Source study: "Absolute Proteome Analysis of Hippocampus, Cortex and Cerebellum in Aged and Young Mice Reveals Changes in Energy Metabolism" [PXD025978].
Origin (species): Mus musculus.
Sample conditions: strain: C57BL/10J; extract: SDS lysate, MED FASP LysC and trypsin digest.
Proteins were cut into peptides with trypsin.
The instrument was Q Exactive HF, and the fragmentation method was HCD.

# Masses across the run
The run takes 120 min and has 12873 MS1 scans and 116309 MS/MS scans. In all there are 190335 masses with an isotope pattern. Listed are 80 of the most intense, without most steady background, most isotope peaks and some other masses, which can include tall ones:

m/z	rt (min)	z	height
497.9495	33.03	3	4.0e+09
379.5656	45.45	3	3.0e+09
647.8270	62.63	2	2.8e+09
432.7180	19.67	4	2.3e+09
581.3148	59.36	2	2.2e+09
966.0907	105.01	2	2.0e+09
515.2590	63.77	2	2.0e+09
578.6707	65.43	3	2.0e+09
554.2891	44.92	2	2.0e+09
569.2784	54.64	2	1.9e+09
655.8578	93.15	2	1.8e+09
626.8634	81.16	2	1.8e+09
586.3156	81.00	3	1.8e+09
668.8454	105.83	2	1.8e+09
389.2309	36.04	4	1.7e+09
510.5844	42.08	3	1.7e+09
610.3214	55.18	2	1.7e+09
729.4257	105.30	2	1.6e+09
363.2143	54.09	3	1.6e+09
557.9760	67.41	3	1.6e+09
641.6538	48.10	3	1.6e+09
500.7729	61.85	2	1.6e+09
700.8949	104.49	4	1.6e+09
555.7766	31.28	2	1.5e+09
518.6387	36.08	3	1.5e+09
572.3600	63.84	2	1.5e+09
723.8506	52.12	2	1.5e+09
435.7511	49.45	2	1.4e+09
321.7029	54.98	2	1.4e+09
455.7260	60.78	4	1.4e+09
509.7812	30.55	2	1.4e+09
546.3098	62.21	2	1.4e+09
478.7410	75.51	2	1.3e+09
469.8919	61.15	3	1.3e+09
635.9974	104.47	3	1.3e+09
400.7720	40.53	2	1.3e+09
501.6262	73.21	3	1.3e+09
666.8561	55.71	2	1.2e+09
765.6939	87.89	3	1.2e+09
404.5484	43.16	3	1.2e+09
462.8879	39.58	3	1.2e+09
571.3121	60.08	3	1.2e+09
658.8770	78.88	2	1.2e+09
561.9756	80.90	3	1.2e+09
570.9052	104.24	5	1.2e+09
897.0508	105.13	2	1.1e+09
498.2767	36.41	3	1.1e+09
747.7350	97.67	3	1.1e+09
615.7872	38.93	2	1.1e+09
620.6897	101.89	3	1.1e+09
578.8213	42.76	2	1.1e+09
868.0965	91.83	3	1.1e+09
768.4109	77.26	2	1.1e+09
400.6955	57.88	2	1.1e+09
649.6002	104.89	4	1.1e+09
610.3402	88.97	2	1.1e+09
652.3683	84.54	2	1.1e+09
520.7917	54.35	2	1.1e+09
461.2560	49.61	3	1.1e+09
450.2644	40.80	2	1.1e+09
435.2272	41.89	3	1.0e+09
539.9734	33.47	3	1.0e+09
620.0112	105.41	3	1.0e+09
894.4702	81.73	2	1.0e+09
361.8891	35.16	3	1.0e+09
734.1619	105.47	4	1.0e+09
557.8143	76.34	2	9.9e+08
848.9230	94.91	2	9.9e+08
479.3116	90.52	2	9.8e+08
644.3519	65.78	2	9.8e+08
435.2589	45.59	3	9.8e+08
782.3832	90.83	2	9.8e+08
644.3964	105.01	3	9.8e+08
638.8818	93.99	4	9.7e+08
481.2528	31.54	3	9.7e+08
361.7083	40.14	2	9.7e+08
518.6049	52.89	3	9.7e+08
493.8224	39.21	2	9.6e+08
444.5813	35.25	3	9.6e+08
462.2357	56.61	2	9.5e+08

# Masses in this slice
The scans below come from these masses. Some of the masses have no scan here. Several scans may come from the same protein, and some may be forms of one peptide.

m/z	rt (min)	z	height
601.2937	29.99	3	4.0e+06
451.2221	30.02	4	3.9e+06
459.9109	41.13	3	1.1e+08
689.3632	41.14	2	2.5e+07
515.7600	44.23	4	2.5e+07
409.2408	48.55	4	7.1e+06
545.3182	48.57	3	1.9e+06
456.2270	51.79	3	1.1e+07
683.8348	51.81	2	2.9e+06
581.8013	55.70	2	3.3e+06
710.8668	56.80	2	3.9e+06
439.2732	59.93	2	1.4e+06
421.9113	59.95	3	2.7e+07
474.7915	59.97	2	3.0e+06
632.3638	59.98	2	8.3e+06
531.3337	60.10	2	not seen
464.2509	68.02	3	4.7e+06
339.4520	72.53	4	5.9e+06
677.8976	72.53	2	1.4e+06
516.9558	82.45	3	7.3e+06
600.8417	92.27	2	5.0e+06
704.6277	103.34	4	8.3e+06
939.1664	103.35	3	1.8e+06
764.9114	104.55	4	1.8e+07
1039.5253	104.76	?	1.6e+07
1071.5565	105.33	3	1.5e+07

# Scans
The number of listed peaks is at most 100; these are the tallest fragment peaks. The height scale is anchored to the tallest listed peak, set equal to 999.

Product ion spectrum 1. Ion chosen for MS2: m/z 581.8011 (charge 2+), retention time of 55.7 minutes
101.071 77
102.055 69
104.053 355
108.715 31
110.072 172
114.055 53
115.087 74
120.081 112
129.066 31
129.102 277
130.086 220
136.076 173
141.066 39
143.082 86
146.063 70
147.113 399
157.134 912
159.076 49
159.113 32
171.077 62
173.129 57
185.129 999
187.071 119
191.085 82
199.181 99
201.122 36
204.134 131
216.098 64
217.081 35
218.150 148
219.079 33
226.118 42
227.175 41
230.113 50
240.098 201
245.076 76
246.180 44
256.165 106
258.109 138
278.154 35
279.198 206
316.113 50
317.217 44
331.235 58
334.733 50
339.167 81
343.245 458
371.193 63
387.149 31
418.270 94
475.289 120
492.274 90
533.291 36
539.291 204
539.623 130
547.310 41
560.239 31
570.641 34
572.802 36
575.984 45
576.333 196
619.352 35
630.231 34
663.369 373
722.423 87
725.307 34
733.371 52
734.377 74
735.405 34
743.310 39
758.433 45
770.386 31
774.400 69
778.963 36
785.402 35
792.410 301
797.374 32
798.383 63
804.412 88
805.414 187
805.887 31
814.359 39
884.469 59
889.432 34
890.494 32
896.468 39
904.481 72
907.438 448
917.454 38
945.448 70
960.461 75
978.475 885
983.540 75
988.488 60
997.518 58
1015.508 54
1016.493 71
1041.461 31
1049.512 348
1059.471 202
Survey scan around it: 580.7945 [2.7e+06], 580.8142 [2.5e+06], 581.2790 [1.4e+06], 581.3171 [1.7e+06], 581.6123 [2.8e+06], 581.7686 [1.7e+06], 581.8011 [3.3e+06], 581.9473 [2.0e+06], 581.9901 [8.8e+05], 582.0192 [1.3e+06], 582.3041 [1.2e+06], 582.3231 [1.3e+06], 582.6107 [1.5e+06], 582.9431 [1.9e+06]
Identified fragments:
102.055 → Imm-E
115.087 → internal-AA-CO
129.102 → y1-H2O
130.086 → y1-NH3
141.066 → internal-TG-H2O
143.082 → internal-AA
147.113 → y1
157.134 → a2
159.076 → internal-TG
185.129 → b2
187.071 → internal-AD
201.122 → y2-NH3
217.081 → internal-ES
218.150 → y2
245.076 → internal-DE
256.165 → b3
258.109 → internal-AAD
316.113 → internal-ADE
331.235 → y3
371.193 → b4
387.149 → internal-AADE
418.270 → y4
475.289 → y5
572.802 → precursor-H2O(2+)
576.333 → y6
663.369 → y7
774.400 → y8-H2O
792.410 → y8
814.359 → b9-H2O
889.432 → y9-H2O
907.438 → y9
917.454 → a10
945.448 → b10
960.461 → y10-H2O
978.475 → y10
1016.493 → b11
1049.512 → y11
Possible peptides:
1) LAADESTGSIAK (0.99)
From: Fructose-bisphosphate aldolase A (Aldoa, P05064)

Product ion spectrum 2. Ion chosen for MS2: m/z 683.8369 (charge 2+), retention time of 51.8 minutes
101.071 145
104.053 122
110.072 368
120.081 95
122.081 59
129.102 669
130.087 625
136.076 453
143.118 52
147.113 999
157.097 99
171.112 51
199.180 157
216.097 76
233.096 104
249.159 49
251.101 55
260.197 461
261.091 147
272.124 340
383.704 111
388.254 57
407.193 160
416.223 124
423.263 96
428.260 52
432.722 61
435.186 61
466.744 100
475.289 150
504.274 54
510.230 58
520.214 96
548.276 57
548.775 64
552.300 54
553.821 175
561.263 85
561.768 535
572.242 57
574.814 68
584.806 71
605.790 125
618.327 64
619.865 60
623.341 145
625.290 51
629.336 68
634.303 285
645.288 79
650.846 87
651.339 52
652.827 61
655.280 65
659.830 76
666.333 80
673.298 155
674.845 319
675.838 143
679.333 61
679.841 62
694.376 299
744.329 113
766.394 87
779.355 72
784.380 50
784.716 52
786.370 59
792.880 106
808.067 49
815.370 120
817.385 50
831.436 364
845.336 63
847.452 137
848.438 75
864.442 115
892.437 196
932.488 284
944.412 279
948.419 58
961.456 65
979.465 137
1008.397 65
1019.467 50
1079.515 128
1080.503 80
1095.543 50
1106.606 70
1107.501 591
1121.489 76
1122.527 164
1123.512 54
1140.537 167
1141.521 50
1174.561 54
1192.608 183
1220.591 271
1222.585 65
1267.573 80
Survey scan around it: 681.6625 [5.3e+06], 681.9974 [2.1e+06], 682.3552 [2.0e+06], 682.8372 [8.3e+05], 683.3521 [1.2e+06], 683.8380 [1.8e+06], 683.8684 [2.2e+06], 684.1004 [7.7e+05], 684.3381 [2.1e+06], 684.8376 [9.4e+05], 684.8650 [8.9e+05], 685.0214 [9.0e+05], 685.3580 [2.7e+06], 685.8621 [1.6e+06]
Identified fragments:
110.072 → Imm-H
129.102 → a2
130.087 → y1-NH3
136.076 → Imm-Y
147.113 → y1
157.097 → b2
260.197 → y2
272.124 → b3
407.193 → a4
416.223 → y7(2+)
423.263 → y3
435.186 → b4
466.744 → y8(2+)
548.276 → y9(2+)
548.775 → y9(2+)+i
552.300 → y4
605.790 → y10(2+)
623.341 → y5
625.290 → y11-H2O(2+)
634.303 → y11(2+)
655.280 → b6-H2O
673.298 → b6
694.376 → y6
744.329 → b7
815.370 → b8
831.436 → y7
932.488 → y8
944.412 → b9
1095.543 → y9
Possible peptides:
1) VGDYTHAAEYLK (0.99)
From: mRNA cap guanine-N(7) methyltransferase (Rnmt, Q9D0L8)

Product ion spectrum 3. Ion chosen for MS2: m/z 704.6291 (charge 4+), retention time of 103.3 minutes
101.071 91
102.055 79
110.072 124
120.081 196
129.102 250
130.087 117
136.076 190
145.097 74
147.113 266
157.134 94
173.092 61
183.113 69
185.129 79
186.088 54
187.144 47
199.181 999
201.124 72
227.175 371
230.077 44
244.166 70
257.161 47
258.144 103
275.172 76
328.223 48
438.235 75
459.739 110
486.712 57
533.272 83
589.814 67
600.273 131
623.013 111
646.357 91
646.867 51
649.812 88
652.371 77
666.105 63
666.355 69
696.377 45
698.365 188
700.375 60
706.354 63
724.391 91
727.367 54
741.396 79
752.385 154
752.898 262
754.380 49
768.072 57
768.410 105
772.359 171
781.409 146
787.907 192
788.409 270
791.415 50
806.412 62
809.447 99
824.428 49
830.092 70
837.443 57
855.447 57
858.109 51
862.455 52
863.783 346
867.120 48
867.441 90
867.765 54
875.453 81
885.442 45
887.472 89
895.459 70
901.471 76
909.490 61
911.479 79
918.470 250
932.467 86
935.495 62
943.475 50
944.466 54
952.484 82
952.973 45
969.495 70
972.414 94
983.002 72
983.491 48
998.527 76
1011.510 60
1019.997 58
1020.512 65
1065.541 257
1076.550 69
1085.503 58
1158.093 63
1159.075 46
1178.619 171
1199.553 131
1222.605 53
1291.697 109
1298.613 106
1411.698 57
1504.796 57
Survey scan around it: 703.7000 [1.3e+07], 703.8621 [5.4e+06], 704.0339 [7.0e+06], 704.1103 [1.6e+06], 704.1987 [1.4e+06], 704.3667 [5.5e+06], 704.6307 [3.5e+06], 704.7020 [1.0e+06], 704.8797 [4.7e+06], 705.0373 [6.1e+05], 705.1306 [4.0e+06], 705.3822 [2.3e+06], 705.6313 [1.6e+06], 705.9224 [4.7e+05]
Identified fragments:
101.071 → Imm-Q
102.055 → Imm-E
110.072 → Imm-H
120.081 → Imm-F
129.102 → y1-H2O
130.087 → y1-NH3
136.076 → Imm-Y
145.097 → internal-TA-CO
147.113 → y1
173.092 → internal-TA
199.181 → a2
227.175 → b2
257.161 → y2-H2O
258.144 → y2-NH3
275.172 → y2
328.223 → b3
438.235 → y3
459.739 → y7(2+)
533.272 → y8(2+)
589.814 → y9(2+)
646.357 → y10(2+)
652.371 → y5
700.375 → precursor-NH3(4+)
754.380 → b15-NH3(2+)
768.072 → y20(3+)
768.410 → y20(3+)+i
781.409 → y6
806.412 → y21(3+)
809.447 → y14(2+)
830.092 → y22(3+)
863.783 → y23(3+)
901.471 → y24(3+)
909.490 → y16(2+)
918.470 → y7
998.527 → b9
1065.541 → y8
1178.619 → y9
1291.697 → y10
Possible peptides:
1) LLTADDRVNPCIGGVILFHETLYQK (0.99)
From: Fructose-bisphosphate aldolase A (Aldoa, P05064)

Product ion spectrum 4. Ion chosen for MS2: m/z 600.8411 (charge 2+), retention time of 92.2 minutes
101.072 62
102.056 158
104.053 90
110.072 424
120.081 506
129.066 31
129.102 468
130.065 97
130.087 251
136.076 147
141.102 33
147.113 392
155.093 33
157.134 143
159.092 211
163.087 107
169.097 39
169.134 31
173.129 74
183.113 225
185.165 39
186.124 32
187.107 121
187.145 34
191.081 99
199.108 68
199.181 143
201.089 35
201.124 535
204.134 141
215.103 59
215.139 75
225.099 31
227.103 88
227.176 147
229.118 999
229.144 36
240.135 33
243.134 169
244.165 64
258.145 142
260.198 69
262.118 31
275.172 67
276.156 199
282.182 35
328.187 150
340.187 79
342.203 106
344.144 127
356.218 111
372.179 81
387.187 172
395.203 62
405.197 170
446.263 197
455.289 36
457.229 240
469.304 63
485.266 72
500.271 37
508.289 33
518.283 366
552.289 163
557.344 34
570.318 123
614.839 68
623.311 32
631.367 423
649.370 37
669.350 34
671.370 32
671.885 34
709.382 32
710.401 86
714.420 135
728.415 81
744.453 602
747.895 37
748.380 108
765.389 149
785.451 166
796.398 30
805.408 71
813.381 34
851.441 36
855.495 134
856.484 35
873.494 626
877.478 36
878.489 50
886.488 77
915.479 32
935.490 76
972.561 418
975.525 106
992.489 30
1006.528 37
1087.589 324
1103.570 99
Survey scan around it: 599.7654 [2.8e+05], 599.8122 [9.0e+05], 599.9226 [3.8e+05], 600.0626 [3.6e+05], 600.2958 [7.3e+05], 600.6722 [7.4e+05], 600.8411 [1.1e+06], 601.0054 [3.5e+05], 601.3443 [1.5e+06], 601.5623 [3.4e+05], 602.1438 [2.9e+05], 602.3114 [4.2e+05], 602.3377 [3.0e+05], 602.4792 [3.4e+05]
Identified fragments:
102.056 → Imm-E
129.102 → y1-H2O
130.087 → y1-NH3
147.113 → y1
187.107 → internal-DV-CO
199.181 → internal-II-CO
201.124 → a2
215.103 → internal-DV
215.139 → internal-EI-CO
227.176 → internal-II
229.118 → b2
243.134 → internal-EI
258.145 → y2-H2O
276.156 → y2
328.187 → b3
342.203 → internal-VEI
344.144 → internal-DVE
356.218 → internal-EII
372.179 → internal-LEE
387.187 → y3-H2O
405.197 → y3
455.289 → internal-VEII
457.229 → b4
469.304 → internal-EIIL
500.271 → y4-H2O
518.283 → y4
570.318 → b5
631.367 → y5
744.453 → y6
873.494 → y7
972.561 → y8
1087.589 → y9
Possible peptides:
1) LDVEIILEEK (0.99)
From: mRNA cap guanine-N(7) methyltransferase (Rnmt, Q9D0L8)

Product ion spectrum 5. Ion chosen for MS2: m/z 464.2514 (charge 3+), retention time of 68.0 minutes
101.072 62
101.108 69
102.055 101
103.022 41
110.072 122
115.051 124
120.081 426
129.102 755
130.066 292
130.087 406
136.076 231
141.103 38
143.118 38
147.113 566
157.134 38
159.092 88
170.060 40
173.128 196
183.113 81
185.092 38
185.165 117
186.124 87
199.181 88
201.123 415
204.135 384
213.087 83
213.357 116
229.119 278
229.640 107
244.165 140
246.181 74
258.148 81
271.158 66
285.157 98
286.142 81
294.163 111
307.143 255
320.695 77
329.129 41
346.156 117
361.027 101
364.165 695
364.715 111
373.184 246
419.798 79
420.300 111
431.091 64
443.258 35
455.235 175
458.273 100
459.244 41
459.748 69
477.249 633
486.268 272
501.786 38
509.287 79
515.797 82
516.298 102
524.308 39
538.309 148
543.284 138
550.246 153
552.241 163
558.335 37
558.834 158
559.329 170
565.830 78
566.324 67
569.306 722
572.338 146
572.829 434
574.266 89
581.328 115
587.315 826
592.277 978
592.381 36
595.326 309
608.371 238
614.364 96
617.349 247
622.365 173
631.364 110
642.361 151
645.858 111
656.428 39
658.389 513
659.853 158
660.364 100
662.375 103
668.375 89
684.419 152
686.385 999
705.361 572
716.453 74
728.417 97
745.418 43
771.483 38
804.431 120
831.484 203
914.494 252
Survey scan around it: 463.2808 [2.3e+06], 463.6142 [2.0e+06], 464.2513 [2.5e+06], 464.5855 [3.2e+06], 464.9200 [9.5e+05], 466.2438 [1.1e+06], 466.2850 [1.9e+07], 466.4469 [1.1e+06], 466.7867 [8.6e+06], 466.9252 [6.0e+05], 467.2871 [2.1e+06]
Identified fragments:
101.108 → Imm-K
129.102 → y1-H2O
130.087 → y1-NH3
147.113 → y1
173.128 → internal-TV-CO
183.113 → internal-TV-H2O
186.124 → y2-H2O
201.123 → internal-TV
204.135 → y2
229.119 → internal-DI
285.157 → b5-H2O(2+)
286.142 → internal-DLG
294.163 → b5(2+)
307.143 → y3
346.156 → y4-H2O
364.165 → y4
373.184 → b3
458.273 → a4
477.249 → y5
486.268 → b4
569.306 → b5-H2O
574.266 → y6-H2O
587.315 → b5
592.277 → y6
658.389 → a6
668.375 → b6-H2O
686.385 → b6
705.361 → y7
804.431 → y8
914.494 → b8
Possible peptides:
1) TRDITVLDLGCGK (0.99)
From: mRNA cap guanine-N(7) methyltransferase (Rnmt, Q9D0L8)

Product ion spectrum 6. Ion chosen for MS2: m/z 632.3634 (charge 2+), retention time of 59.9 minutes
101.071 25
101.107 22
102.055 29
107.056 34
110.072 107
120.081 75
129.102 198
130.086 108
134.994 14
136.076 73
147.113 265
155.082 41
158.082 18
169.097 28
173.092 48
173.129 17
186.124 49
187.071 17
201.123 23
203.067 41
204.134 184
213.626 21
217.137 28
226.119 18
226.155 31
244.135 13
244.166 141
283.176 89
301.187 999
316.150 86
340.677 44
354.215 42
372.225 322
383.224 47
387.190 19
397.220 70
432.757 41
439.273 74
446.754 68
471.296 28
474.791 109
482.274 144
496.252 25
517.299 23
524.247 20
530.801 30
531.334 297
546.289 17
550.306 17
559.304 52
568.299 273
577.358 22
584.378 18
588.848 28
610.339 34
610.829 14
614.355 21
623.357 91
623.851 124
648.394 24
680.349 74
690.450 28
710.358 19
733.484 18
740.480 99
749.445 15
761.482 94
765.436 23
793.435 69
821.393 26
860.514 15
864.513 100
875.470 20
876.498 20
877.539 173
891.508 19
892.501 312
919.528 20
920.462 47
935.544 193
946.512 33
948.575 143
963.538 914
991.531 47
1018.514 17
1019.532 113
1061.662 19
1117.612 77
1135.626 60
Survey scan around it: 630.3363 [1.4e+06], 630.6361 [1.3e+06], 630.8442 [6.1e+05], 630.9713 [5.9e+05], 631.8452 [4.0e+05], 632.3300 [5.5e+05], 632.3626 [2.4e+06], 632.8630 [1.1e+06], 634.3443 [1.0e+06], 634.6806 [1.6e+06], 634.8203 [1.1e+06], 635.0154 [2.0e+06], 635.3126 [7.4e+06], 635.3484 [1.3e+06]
Identified fragments:
101.107 → Imm-K
110.072 → Imm-H
129.102 → y1-H2O
130.086 → y1-NH3
147.113 → y1
155.082 → internal-PG
169.097 → internal-AP
186.124 → y2-H2O
203.067 → b2
204.134 → y2
226.119 → internal-APG
283.176 → y3-H2O
301.187 → y3
316.150 → b3
340.677 → b6(2+)
354.215 → y4-H2O
372.225 → y4
387.190 → b4
397.220 → b7(2+)
439.273 → y8(2+)
446.754 → b8(2+)
471.296 → y5
474.791 → y9(2+)
482.274 → b9(2+)
496.252 → a5
524.247 → b5
530.801 → b10(2+)
531.334 → y10(2+)
550.306 → b11-H2O(2+)
584.378 → y6
588.848 → y11(2+)
623.357 → precursor-H2O(2+)
623.851 → precursor-NH3(2+)
680.349 → b6
740.480 → y7
765.436 → a7
793.435 → b7
860.514 → y8-NH3
864.513 → a8
875.470 → b8-NH3
877.539 → y8
892.501 → b8
935.544 → a9
946.512 → b9-NH3
948.575 → y9
963.538 → b9
1061.662 → y10
1117.612 → b11
Possible peptides:
1) SDIAHRIVAPGK (0.99)
From: Fructose-bisphosphate aldolase A (Aldoa, P05064)

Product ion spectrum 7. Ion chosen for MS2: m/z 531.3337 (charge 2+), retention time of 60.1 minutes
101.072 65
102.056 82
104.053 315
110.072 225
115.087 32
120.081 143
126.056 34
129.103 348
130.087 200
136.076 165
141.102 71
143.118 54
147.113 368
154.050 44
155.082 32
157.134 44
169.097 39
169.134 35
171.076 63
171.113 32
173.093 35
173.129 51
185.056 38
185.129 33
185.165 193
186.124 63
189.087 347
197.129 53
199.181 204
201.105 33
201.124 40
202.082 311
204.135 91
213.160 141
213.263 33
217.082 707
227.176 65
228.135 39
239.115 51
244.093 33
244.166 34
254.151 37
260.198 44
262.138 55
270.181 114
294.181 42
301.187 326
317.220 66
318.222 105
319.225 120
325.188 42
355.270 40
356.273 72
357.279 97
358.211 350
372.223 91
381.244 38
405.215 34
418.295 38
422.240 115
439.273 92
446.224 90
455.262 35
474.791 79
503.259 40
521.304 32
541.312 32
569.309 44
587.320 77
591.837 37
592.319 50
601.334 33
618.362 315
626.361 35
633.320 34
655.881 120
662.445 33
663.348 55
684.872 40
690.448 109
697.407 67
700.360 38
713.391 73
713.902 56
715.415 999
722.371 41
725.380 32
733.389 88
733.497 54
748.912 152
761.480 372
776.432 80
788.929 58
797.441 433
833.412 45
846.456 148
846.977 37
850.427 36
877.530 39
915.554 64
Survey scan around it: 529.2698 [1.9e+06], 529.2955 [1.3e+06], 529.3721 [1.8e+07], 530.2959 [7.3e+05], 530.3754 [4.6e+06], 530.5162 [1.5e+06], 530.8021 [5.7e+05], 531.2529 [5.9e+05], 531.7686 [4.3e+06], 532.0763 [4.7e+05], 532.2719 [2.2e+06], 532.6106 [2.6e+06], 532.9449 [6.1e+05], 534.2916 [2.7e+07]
Compared with scan 6, the neutral mass is about 202.06 Da lighter. The peaks in common include scan 6's y1, y2, y3, y4, y8, y8(2+) and y9(2+). Moved by the same mass, divided by the ion's charge: scan 6's b4 to 185.129 (b2 here), b8 to 690.448 (b6 here), b9 to 761.480 (b7 here), b9(2+) to 381.244 (b7(2+) here), b11 to 915.554 (b9 here).
Identified fragments:
110.072 → Imm-H
129.103 → y1-H2O
130.087 → y1-NH3
147.113 → y1
157.134 → a2
185.129 → b2
186.124 → y2-H2O
204.135 → y2
301.187 → y3
372.223 → y4
381.244 → b7(2+)
439.273 → y8(2+)
474.791 → y9(2+)
662.445 → a6
690.448 → b6
761.480 → b7
877.530 → y8
915.554 → b9
Possible peptides:
1) IAHRIVAPGK (0.99)
From: Fructose-bisphosphate aldolase A (Aldoa, P05064)

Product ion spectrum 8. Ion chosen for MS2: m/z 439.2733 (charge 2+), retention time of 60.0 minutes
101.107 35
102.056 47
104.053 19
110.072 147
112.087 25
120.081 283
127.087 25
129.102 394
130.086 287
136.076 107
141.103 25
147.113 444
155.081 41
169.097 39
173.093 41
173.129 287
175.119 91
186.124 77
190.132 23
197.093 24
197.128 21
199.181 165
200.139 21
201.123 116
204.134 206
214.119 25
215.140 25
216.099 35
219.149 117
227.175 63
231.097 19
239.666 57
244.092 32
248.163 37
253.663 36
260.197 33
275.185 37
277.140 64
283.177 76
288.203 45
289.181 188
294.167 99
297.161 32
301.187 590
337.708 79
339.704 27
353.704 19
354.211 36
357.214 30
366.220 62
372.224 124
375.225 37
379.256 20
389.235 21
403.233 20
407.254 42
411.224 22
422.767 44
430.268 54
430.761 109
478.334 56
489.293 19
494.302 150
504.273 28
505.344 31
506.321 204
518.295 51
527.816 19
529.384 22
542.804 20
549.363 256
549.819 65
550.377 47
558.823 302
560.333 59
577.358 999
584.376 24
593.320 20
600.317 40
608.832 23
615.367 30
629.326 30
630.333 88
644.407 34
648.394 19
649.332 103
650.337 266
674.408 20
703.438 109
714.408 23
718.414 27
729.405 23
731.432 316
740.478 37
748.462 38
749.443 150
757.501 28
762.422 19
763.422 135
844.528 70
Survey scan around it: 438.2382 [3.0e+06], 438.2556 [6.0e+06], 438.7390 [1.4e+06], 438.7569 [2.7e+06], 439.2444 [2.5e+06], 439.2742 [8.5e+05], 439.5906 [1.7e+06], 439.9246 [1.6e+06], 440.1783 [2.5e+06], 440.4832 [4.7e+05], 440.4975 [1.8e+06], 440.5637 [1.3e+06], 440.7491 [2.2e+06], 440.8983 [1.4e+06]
Compared with scan 7, the neutral mass is about 184.12 Da lighter. Recurring here: that scan's y1, y2, y3 and y4. Shifted by that mass, divided by the ion's charge: scan 7's b6 to 506.321 (b4 here), b7 to 577.358 (b5 here), b7(2+) to 289.181 (b5(2+) here), b9 to 731.432 (b7 here).
Identified fragments:
101.107 → Imm-K
110.072 → Imm-H
112.087 → Imm-R-NH3
127.087 → internal-PG-CO
129.102 → y1-H2O
130.086 → y1-NH3
141.103 → internal-AP-CO
147.113 → y1
155.081 → internal-PG
169.097 → internal-AP
186.124 → y2-H2O
204.134 → y2
253.663 → b4(2+)
277.140 → b2-NH3
283.177 → y3-H2O
289.181 → b5(2+)
294.167 → b2
301.187 → y3
337.708 → b6(2+)
354.211 → y4-H2O
357.214 → b7-H2O(2+)
366.220 → b7(2+)
372.224 → y4
379.256 → a3
407.254 → b3
430.268 → precursor-H2O(2+)
430.761 → precursor-NH3(2+)
489.293 → b4-NH3
506.321 → b4
549.363 → a5
560.333 → b5-NH3
577.358 → b5
584.376 → y6
674.408 → b6
703.438 → a7
714.408 → b7-NH3
731.432 → b7
740.478 → y7
Possible peptides:
1) HRIVAPGK (0.99)
From: Fructose-bisphosphate aldolase A (Aldoa, P05064)

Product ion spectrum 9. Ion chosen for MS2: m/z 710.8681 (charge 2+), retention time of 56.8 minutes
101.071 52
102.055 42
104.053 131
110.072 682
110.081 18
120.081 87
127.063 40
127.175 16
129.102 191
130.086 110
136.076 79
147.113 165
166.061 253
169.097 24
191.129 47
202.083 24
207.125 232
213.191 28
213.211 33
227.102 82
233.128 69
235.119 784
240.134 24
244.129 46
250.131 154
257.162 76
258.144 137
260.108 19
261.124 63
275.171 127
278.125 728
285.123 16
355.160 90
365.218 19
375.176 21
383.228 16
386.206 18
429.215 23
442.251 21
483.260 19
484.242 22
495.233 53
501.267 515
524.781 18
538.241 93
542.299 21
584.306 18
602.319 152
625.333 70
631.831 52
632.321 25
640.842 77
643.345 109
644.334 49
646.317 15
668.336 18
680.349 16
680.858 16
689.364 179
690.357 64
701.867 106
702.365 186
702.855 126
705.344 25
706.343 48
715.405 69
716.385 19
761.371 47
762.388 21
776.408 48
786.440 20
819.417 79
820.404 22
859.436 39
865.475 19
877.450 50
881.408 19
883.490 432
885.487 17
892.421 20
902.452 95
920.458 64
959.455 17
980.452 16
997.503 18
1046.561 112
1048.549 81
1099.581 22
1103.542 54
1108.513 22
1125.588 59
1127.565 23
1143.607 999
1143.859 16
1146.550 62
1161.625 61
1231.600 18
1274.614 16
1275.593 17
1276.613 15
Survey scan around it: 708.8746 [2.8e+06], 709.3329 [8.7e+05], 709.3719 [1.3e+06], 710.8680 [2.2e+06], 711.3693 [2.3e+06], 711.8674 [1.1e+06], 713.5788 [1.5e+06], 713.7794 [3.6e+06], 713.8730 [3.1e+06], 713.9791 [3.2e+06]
Identified fragments:
101.071 → Imm-Q
102.055 → Imm-E
110.072 → Imm-H
129.102 → y1-H2O
130.086 → y1-NH3
136.076 → Imm-Y
147.113 → y1
169.097 → internal-PA
207.125 → internal-HP-CO
227.102 → internal-PE
233.128 → internal-PY-CO
235.119 → internal-HP
250.131 → a2
257.162 → y2-H2O
258.144 → y2-NH3
261.124 → internal-PY
275.171 → y2
278.125 → b2
355.160 → internal-PEQ
375.176 → b3
383.228 → internal-PALT
386.206 → y3-H2O
429.215 → internal-PYPA
442.251 → y8(2+)
483.260 → y4-H2O
484.242 → y4-NH3
495.233 → internal-HPYP
501.267 → y4
538.241 → b4
542.299 → internal-PYPAL
584.306 → y5-H2O
602.319 → y5
631.831 → y11-H2O(2+)
632.321 → y11-NH3(2+)
640.842 → y11(2+)
643.345 → internal-PYPALT
701.867 → precursor-H2O(2+)
702.365 → precursor-NH3(2+)
706.343 → b6
715.405 → y6
786.440 → y7
819.417 → b7
865.475 → y8-H2O
883.490 → y8
902.452 → b8-H2O
920.458 → b8
1046.561 → y9
1125.588 → y10-H2O
1143.607 → y10
1146.550 → b10
1274.614 → b11
Possible peptides:
1) [Carbamyl]-PHPYPALTPEQK (0.90)
From: Fructose-bisphosphate aldolase A (Aldoa, P05064)

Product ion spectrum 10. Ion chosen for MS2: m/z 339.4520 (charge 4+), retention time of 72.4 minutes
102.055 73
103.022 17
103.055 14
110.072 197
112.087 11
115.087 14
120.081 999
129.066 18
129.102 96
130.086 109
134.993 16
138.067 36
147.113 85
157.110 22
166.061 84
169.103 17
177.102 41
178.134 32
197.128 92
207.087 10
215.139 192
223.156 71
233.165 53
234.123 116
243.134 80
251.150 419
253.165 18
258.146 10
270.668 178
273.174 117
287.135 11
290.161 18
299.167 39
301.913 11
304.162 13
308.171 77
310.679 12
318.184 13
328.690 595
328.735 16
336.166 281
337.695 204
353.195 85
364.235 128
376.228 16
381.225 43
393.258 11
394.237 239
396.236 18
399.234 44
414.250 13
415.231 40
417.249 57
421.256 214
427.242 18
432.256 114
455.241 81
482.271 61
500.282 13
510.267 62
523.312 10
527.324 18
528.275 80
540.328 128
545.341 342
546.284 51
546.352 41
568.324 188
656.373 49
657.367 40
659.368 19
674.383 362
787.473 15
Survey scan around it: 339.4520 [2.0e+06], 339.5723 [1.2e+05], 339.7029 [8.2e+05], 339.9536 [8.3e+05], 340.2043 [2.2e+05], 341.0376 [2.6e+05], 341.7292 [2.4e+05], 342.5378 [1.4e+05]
Identified fragments:
102.055 → Imm-E
110.072 → Imm-H
112.087 → Imm-R-NH3
120.081 → Imm-F
129.102 → y1-H2O
130.086 → y1-NH3
147.113 → y1
215.139 → internal-IE-CO
223.156 → a2
243.134 → internal-IE
251.150 → b2
258.146 → y2-H2O
273.174 → y4(2+)
308.171 → internal-HLG
328.690 → y5-H2O(2+)
337.695 → y5(2+)
364.235 → b3
381.225 → internal-EIR-H2O
393.258 → a4
394.237 → y6(2+)
399.234 → internal-EIR
414.250 → y3-H2O
415.231 → y3-NH3
421.256 → b4
432.256 → y3
455.241 → internal-HLGF
528.275 → internal-EIRE
540.328 → a5
545.341 → y4
568.324 → b5
656.373 → y5-H2O
674.383 → y5
787.473 → y6
Possible peptides:
1) LHLGFIEIREK (0.99)
From: Putative RNA-binding protein Luc7-like 2 (Luc7l2, Q7TNC4)

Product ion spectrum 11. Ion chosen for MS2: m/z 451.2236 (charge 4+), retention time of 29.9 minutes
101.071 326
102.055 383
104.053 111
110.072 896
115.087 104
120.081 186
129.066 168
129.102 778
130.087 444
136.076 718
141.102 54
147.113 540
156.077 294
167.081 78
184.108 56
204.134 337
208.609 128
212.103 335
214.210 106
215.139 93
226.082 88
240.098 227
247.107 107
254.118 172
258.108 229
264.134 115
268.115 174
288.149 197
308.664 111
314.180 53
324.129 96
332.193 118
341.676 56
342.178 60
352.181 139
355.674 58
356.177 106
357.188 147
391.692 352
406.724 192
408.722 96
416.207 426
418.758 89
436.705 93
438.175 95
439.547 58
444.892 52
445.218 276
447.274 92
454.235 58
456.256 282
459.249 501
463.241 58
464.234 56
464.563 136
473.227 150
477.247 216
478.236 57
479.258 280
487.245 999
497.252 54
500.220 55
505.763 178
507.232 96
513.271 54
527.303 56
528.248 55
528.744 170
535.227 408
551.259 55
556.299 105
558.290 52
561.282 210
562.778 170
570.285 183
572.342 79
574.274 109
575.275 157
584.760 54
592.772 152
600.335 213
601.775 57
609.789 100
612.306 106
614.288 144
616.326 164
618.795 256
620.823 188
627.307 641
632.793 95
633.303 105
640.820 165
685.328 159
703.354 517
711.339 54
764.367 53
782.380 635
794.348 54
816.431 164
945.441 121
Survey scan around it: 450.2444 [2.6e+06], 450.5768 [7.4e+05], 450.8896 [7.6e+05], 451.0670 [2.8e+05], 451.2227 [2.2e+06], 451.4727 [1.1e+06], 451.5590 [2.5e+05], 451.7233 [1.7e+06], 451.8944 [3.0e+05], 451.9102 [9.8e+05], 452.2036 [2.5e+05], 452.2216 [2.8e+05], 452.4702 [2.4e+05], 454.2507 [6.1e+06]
Identified fragments:
101.071 → Imm-Q
102.055 → Imm-E
104.053 → Imm-M
110.072 → Imm-H
129.102 → y1-H2O
130.087 → y1-NH3
136.076 → Imm-Y
147.113 → y1
208.609 → b3(2+)
288.149 → b2
391.692 → y7(2+)
416.207 → b3
459.249 → a4
473.227 → y8(2+)
487.245 → b4
528.248 → y9-H2O(2+)
528.744 → y9-NH3(2+)
592.772 → y10-H2O(2+)
600.335 → b5
601.775 → y10(2+)
614.288 → y5
685.328 → y6
764.367 → y7-H2O
782.380 → y7
945.441 → y8
Possible peptides:
1) RMQALEQYPAHENSK (0.99)
From: mRNA cap guanine-N(7) methyltransferase (Rnmt, Q9D0L8)

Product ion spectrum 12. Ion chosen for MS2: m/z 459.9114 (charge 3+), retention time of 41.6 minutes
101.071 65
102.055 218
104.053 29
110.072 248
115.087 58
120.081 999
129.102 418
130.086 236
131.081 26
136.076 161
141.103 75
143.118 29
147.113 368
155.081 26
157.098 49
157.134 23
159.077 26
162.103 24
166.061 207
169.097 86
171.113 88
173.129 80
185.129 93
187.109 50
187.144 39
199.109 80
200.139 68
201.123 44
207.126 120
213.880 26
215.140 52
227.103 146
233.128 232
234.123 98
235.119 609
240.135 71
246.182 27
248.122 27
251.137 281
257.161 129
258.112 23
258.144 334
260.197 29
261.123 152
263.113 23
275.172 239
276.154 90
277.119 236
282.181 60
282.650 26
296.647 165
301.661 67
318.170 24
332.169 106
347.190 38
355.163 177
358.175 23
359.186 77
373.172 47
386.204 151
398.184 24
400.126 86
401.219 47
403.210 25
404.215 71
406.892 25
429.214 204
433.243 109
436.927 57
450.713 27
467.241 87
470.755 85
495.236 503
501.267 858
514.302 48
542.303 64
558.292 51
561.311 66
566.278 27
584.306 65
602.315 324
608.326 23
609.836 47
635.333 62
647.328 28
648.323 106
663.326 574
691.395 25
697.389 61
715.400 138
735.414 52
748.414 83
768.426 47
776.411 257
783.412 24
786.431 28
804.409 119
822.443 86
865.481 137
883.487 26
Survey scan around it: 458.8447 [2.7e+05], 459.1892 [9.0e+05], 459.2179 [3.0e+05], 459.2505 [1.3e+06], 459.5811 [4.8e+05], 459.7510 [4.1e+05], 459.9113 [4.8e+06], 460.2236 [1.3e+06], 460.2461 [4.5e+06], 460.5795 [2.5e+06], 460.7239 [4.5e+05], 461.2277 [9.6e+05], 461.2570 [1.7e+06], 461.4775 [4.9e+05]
Relative to scan 9, this peptide measures about 43.01 Da lighter. The peaks in common include that scan's y1, y2, y4, y5, y6, y7 and y8. Shifted by that mass: scan 9's b2 to 235.119, b3 to 332.169, b4 to 495.236, b6 to 663.326, b7 to 776.411.
Identified fragments:
101.071 → Imm-Q
102.055 → Imm-E
110.072 → Imm-H
129.102 → y1-H2O
130.086 → y1-NH3
136.076 → Imm-Y
141.103 → internal-PA-CO
147.113 → y1
157.134 → internal-AL-CO
169.097 → internal-PA
171.113 → internal-TP-CO
185.129 → internal-AL
187.144 → internal-LT-CO
199.109 → internal-TP
207.126 → a2
215.140 → internal-LT
227.103 → internal-PE
233.128 → internal-PY-CO
235.119 → b2
248.122 → b4(2+)
251.137 → y4(2+)
257.161 → y2-H2O
258.144 → y2-NH3
261.123 → internal-PY
275.172 → y2
282.181 → internal-PAL
296.647 → b5(2+)
301.661 → y5(2+)
332.169 → b3
355.163 → internal-PEQ
358.175 → internal-PYP
386.204 → y3-H2O
398.184 → internal-HPY
404.215 → y3
429.214 → internal-PYPA
433.243 → y8-H2O(2+)
467.241 → a4
495.236 → b4
501.267 → y4
584.306 → y5-H2O
602.315 → y5
635.333 → a6
663.326 → b6
697.389 → y6-H2O
715.400 → y6
748.414 → a7
768.426 → y7-H2O
776.411 → b7
786.431 → y7
865.481 → y8-H2O
883.487 → y8
Possible peptides:
1) PHPYPALTPEQK (0.99)
From: Fructose-bisphosphate aldolase A (Aldoa, P05064)

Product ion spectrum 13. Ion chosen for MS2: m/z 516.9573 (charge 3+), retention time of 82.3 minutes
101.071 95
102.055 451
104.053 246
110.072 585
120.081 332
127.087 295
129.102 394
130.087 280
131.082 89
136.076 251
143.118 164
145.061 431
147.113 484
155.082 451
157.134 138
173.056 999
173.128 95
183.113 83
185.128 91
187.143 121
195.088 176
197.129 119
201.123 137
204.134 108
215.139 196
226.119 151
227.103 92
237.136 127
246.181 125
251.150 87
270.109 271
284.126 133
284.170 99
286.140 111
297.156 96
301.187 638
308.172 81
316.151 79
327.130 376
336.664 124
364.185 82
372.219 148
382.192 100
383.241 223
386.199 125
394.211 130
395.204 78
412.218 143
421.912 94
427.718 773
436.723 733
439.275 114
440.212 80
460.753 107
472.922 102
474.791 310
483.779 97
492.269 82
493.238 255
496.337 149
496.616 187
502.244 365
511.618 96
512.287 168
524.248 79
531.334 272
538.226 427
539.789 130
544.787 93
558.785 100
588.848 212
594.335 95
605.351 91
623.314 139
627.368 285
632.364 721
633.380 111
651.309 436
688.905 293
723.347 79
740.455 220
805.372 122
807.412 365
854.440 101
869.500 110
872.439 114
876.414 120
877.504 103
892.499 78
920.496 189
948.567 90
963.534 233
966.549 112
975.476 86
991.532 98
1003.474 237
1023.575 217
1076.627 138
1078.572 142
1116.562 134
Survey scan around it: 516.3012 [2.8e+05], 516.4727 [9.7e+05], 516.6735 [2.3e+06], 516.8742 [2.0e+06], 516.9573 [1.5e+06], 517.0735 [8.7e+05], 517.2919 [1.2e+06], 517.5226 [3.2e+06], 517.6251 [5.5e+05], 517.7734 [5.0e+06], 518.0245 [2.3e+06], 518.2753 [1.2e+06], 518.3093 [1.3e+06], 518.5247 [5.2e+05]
Relative to scan 6, the neutral mass is about 285.14 Da heavier. The peaks in common include that scan's y1, y2, y3, y8(2+), y9, y9(2+), y10(2+) and y11(2+). Shifted by that mass, divided by the ion's charge: that scan's b7 to 1078.572 (b9 here), b7(2+) to 539.789 (b9(2+) here).
Identified fragments:
102.055 → Imm-E
110.072 → Imm-H
129.102 → y1-H2O
130.087 → y1-NH3
145.061 → a1
147.113 → y1
173.056 → b1
204.134 → y2
226.119 → internal-APG
286.140 → b2
301.187 → y3
316.151 → internal-LSD
421.912 → y12(3+)
439.275 → y8(2+)
474.791 → y9(2+)
531.334 → y10(2+)
539.789 → b9(2+)
588.848 → y11(2+)
632.364 → y12(2+)
688.905 → y13(2+)
948.567 → y9
1078.572 → b9
Possible peptides:
1) [Carbamyl]-ELSDIAHRIVAPGK (0.90)
From: Fructose-bisphosphate aldolase A (Aldoa, P05064)

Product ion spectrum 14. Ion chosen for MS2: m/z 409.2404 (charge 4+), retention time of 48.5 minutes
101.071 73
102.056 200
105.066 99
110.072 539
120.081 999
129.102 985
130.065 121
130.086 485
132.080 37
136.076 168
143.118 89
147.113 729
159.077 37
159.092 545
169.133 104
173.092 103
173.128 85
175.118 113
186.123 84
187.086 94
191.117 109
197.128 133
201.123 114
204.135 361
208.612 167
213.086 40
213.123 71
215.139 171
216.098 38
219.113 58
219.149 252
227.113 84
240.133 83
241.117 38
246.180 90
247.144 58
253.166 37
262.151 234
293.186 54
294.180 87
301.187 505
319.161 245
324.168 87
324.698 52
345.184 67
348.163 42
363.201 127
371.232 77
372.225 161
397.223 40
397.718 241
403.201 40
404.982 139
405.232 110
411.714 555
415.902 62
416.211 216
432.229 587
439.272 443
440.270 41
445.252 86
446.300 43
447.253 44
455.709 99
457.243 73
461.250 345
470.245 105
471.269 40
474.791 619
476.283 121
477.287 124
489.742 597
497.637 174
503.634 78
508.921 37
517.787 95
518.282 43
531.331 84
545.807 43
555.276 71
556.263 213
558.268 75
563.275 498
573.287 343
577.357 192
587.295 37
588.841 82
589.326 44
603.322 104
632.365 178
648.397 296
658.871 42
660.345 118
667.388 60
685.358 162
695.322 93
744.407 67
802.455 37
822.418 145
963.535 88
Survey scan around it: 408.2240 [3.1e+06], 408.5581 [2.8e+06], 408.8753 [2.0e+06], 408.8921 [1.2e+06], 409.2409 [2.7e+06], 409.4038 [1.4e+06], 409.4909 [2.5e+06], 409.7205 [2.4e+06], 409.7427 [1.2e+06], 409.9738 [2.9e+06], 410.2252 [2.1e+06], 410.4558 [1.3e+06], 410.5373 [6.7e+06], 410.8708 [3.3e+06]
Relative to scan 6, the neutral mass is about 370.22 Da heavier. Recurring here: scan 6's y1, y2, y3, y4, y8(2+), y9(2+), y10(2+) and y11(2+). Moved by the same mass, divided by the ion's charge: scan 6's b2 to 573.287 (b5 here), b9(2+) to 667.388 (b12(2+) here).
Identified fragments:
102.056 → Imm-E
110.072 → Imm-H
129.102 → y1-H2O
130.086 → y1-NH3
147.113 → y1
186.123 → y2-H2O
204.135 → y2
240.133 → b2-H2O
241.117 → b2-NH3
293.186 → y8(3+)
301.187 → y3
371.232 → b3
372.225 → y4
404.982 → precursor-NH3(4+)
405.232 → precursor-NH3(4+)+i
439.272 → y8(2+)
445.252 → b12(3+)
474.791 → y9(2+)
531.331 → y10(2+)
555.276 → b5-H2O
556.263 → b5-NH3
573.287 → b5
588.841 → y11(2+)
632.365 → y12(2+)
658.871 → b12-NH3(2+)
667.388 → b12(2+)
744.407 → b14(2+)
Possible peptides:
1) KELSDIAHRIVAPGK (0.99)
From: Fructose-bisphosphate aldolase A (Aldoa, P05064)

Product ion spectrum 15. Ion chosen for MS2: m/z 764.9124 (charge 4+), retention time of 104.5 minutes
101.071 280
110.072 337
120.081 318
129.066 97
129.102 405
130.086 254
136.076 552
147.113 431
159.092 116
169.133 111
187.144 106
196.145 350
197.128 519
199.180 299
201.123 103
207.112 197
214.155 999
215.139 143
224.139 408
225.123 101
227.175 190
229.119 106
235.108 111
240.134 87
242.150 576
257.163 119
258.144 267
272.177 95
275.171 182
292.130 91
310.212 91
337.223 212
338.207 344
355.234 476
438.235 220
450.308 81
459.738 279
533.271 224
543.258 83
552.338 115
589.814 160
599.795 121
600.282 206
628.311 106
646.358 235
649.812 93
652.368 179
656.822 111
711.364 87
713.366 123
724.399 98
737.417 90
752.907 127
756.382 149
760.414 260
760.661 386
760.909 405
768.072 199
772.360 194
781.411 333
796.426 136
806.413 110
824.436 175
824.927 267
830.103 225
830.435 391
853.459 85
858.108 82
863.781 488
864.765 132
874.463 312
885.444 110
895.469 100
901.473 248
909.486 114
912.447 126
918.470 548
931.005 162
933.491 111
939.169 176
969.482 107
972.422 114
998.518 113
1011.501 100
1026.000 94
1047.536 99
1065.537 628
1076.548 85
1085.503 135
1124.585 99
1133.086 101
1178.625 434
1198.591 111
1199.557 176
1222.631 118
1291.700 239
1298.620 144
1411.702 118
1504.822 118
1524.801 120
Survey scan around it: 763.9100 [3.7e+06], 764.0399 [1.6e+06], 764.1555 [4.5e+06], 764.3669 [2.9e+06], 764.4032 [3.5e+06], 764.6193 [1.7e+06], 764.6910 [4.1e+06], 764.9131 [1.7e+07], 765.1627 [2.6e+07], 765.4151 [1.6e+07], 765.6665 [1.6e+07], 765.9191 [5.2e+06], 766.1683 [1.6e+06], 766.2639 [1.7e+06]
Against scan 3, this peptide measures about 241.13 Da heavier. Recurring here: that scan's y10, y10(2+), y16(2+), y20(3+), y21(3+), y22(3+), y23(3+) and y24(3+).
Identified fragments:
101.071 → a1
110.072 → Imm-H
120.081 → Imm-F
129.102 → y1-H2O
130.086 → y1-NH3
136.076 → Imm-Y
147.113 → y1
187.144 → internal-LT-CO
197.128 → internal-LT-H2O
199.180 → internal-LL-CO
214.155 → a2
215.139 → internal-LT
224.139 → b2-H2O
225.123 → b2-NH3
227.175 → internal-LL
242.150 → b2
257.163 → y2-H2O
258.144 → y2-NH3
275.171 → y2
292.130 → internal-YQ
337.223 → b3-H2O
338.207 → b3-NH3
355.234 → b3
438.235 → y3
450.308 → b4-H2O
459.738 → y7(2+)
533.271 → y8(2+)
552.338 → b5-NH3
589.814 → y9(2+)
646.358 → y10(2+)
652.368 → y5
711.364 → b13-H2O(2+)
724.399 → y12(2+)
737.417 → b7-H2O
752.907 → y13(2+)
760.414 → precursor-H2O(4+)
760.661 → precursor-NH3(4+)
760.909 → precursor-NH3(4+)+i
768.072 → y20(3+)
781.411 → y6
796.426 → b15-H2O(2+)
806.413 → y21(3+)
824.927 → b16-H2O(2+)
830.103 → y22(3+)
830.435 → y22(3+)+i
863.781 → y23(3+)
874.463 → b17-H2O(2+)
901.473 → y24(3+)
909.486 → y16(2+)
918.470 → y7
931.005 → b18-H2O(2+)
939.169 → y25(3+)
1047.536 → y8-H2O
1065.537 → y8
1178.625 → y9
1222.631 → b11-NH3
1291.700 → y10
1504.822 → y13
Possible peptides:
1) QLLLTADDRVNPCIGGVILFHETLYQK (0.99)
From: Fructose-bisphosphate aldolase A (Aldoa, P05064)

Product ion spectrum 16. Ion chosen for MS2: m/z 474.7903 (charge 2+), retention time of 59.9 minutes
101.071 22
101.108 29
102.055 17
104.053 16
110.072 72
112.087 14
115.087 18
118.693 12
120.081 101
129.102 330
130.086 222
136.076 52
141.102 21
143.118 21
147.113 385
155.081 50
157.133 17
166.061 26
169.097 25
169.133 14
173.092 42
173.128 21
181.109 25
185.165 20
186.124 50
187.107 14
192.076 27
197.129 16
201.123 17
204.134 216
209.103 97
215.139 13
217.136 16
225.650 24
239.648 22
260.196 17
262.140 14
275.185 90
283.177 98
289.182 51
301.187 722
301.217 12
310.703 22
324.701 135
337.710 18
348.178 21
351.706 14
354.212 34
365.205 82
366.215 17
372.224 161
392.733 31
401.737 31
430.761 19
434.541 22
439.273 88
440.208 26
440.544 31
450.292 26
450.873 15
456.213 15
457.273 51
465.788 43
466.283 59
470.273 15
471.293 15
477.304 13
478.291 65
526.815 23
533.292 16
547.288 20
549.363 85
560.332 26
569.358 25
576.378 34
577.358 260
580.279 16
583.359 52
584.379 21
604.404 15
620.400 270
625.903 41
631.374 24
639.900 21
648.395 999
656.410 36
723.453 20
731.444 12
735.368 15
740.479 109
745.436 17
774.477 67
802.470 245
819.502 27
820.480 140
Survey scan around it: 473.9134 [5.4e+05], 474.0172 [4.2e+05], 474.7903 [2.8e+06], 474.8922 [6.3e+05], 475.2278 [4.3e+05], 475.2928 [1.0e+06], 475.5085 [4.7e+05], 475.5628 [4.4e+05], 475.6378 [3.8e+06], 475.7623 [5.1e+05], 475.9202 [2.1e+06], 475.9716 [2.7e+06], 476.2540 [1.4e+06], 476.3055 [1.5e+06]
Compared with scan 8, the neutral mass is about 71.03 Da heavier. The peaks in common include scan 8's y1, y2, y3, y4, y6 and y7. Moved by the same mass, divided by the ion's charge: that scan's b2 to 365.205 (b3 here), b3 to 478.291 (b4 here), b4 to 577.358 (b5 here), b4(2+) to 289.182 (b5(2+) here), b5 to 648.395 (b6 here).
Identified fragments:
101.108 → Imm-K
110.072 → Imm-H
112.087 → Imm-R-NH3
129.102 → y1-H2O
130.086 → y1-NH3
141.102 → internal-AP-CO
147.113 → y1
155.081 → internal-PG
169.097 → internal-AP
181.109 → a2
186.124 → y2-H2O
187.107 → y2-NH3
204.134 → y2
209.103 → b2
239.648 → b4(2+)
283.177 → y3-H2O
289.182 → b5(2+)
301.187 → y3
324.701 → b6(2+)
348.178 → b3-NH3
354.212 → y4-H2O
365.205 → b3
372.224 → y4
392.733 → b8-H2O(2+)
401.737 → b8(2+)
430.761 → y8-NH3(2+)
439.273 → y8(2+)
450.292 → a4
465.788 → precursor-H2O(2+)
471.293 → y5
478.291 → b4
549.363 → a5
560.332 → b5-NH3
577.358 → b5
584.379 → y6
620.400 → a6
631.374 → b6-NH3
648.395 → b6
723.453 → y7-NH3
740.479 → y7
774.477 → a8
802.470 → b8
Possible peptides:
1) AHRIVAPGK (0.99)
From: Fructose-bisphosphate aldolase A (Aldoa, P05064)

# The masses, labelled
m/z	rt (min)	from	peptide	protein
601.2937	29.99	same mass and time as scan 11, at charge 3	RMQALEQYPAHENSK	Rnmt
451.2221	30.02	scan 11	RMQALEQYPAHENSK	Rnmt
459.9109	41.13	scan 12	PHPYPALTPEQK	Aldoa
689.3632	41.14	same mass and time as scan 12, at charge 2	PHPYPALTPEQK	Aldoa
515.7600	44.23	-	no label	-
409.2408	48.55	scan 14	KELSDIAHRIVAPGK	Aldoa
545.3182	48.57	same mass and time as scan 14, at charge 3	KELSDIAHRIVAPGK	Aldoa
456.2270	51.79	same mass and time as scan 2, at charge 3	VGDYTHAAEYLK	Rnmt
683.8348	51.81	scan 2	VGDYTHAAEYLK	Rnmt
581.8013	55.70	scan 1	LAADESTGSIAK	Aldoa
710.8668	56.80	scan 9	[Carbamyl]-PHPYPALTPEQK	Aldoa
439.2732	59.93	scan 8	HRIVAPGK	Aldoa
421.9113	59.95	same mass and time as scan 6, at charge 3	SDIAHRIVAPGK	Aldoa
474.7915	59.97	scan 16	AHRIVAPGK	Aldoa
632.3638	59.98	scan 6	SDIAHRIVAPGK	Aldoa
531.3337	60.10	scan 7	IAHRIVAPGK	Aldoa
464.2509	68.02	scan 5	TRDITVLDLGCGK	Rnmt
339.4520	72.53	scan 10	LHLGFIEIREK	Luc7l2
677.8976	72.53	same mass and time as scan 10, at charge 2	LHLGFIEIREK	Luc7l2
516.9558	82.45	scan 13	[Carbamyl]-ELSDIAHRIVAPGK	Aldoa
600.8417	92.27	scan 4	LDVEIILEEK	Rnmt
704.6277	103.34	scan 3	LLTADDRVNPCIGGVILFHETLYQK	Aldoa
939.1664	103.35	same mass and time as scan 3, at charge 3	LLTADDRVNPCIGGVILFHETLYQK	Aldoa
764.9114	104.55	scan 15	QLLLTADDRVNPCIGGVILFHETLYQK	Aldoa
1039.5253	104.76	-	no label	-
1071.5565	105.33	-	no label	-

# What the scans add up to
- Scans 1, 3, 6, 7, 8, 9, 12, 13, 14, 15 and 16: 10 peptides of Fructose-bisphosphate aldolase A (Aldoa, P05064). These scans cover residues 2-28, 31-42 and 61-87 of its 364 residues.
- Scans 2, 4, 5 and 11: 4 peptides of mRNA cap guanine-N(7) methyltransferase (Rnmt, Q9D0L8). These scans cover residues 71-80, 185-197, 403-417 and 423-434 of its 465 residues.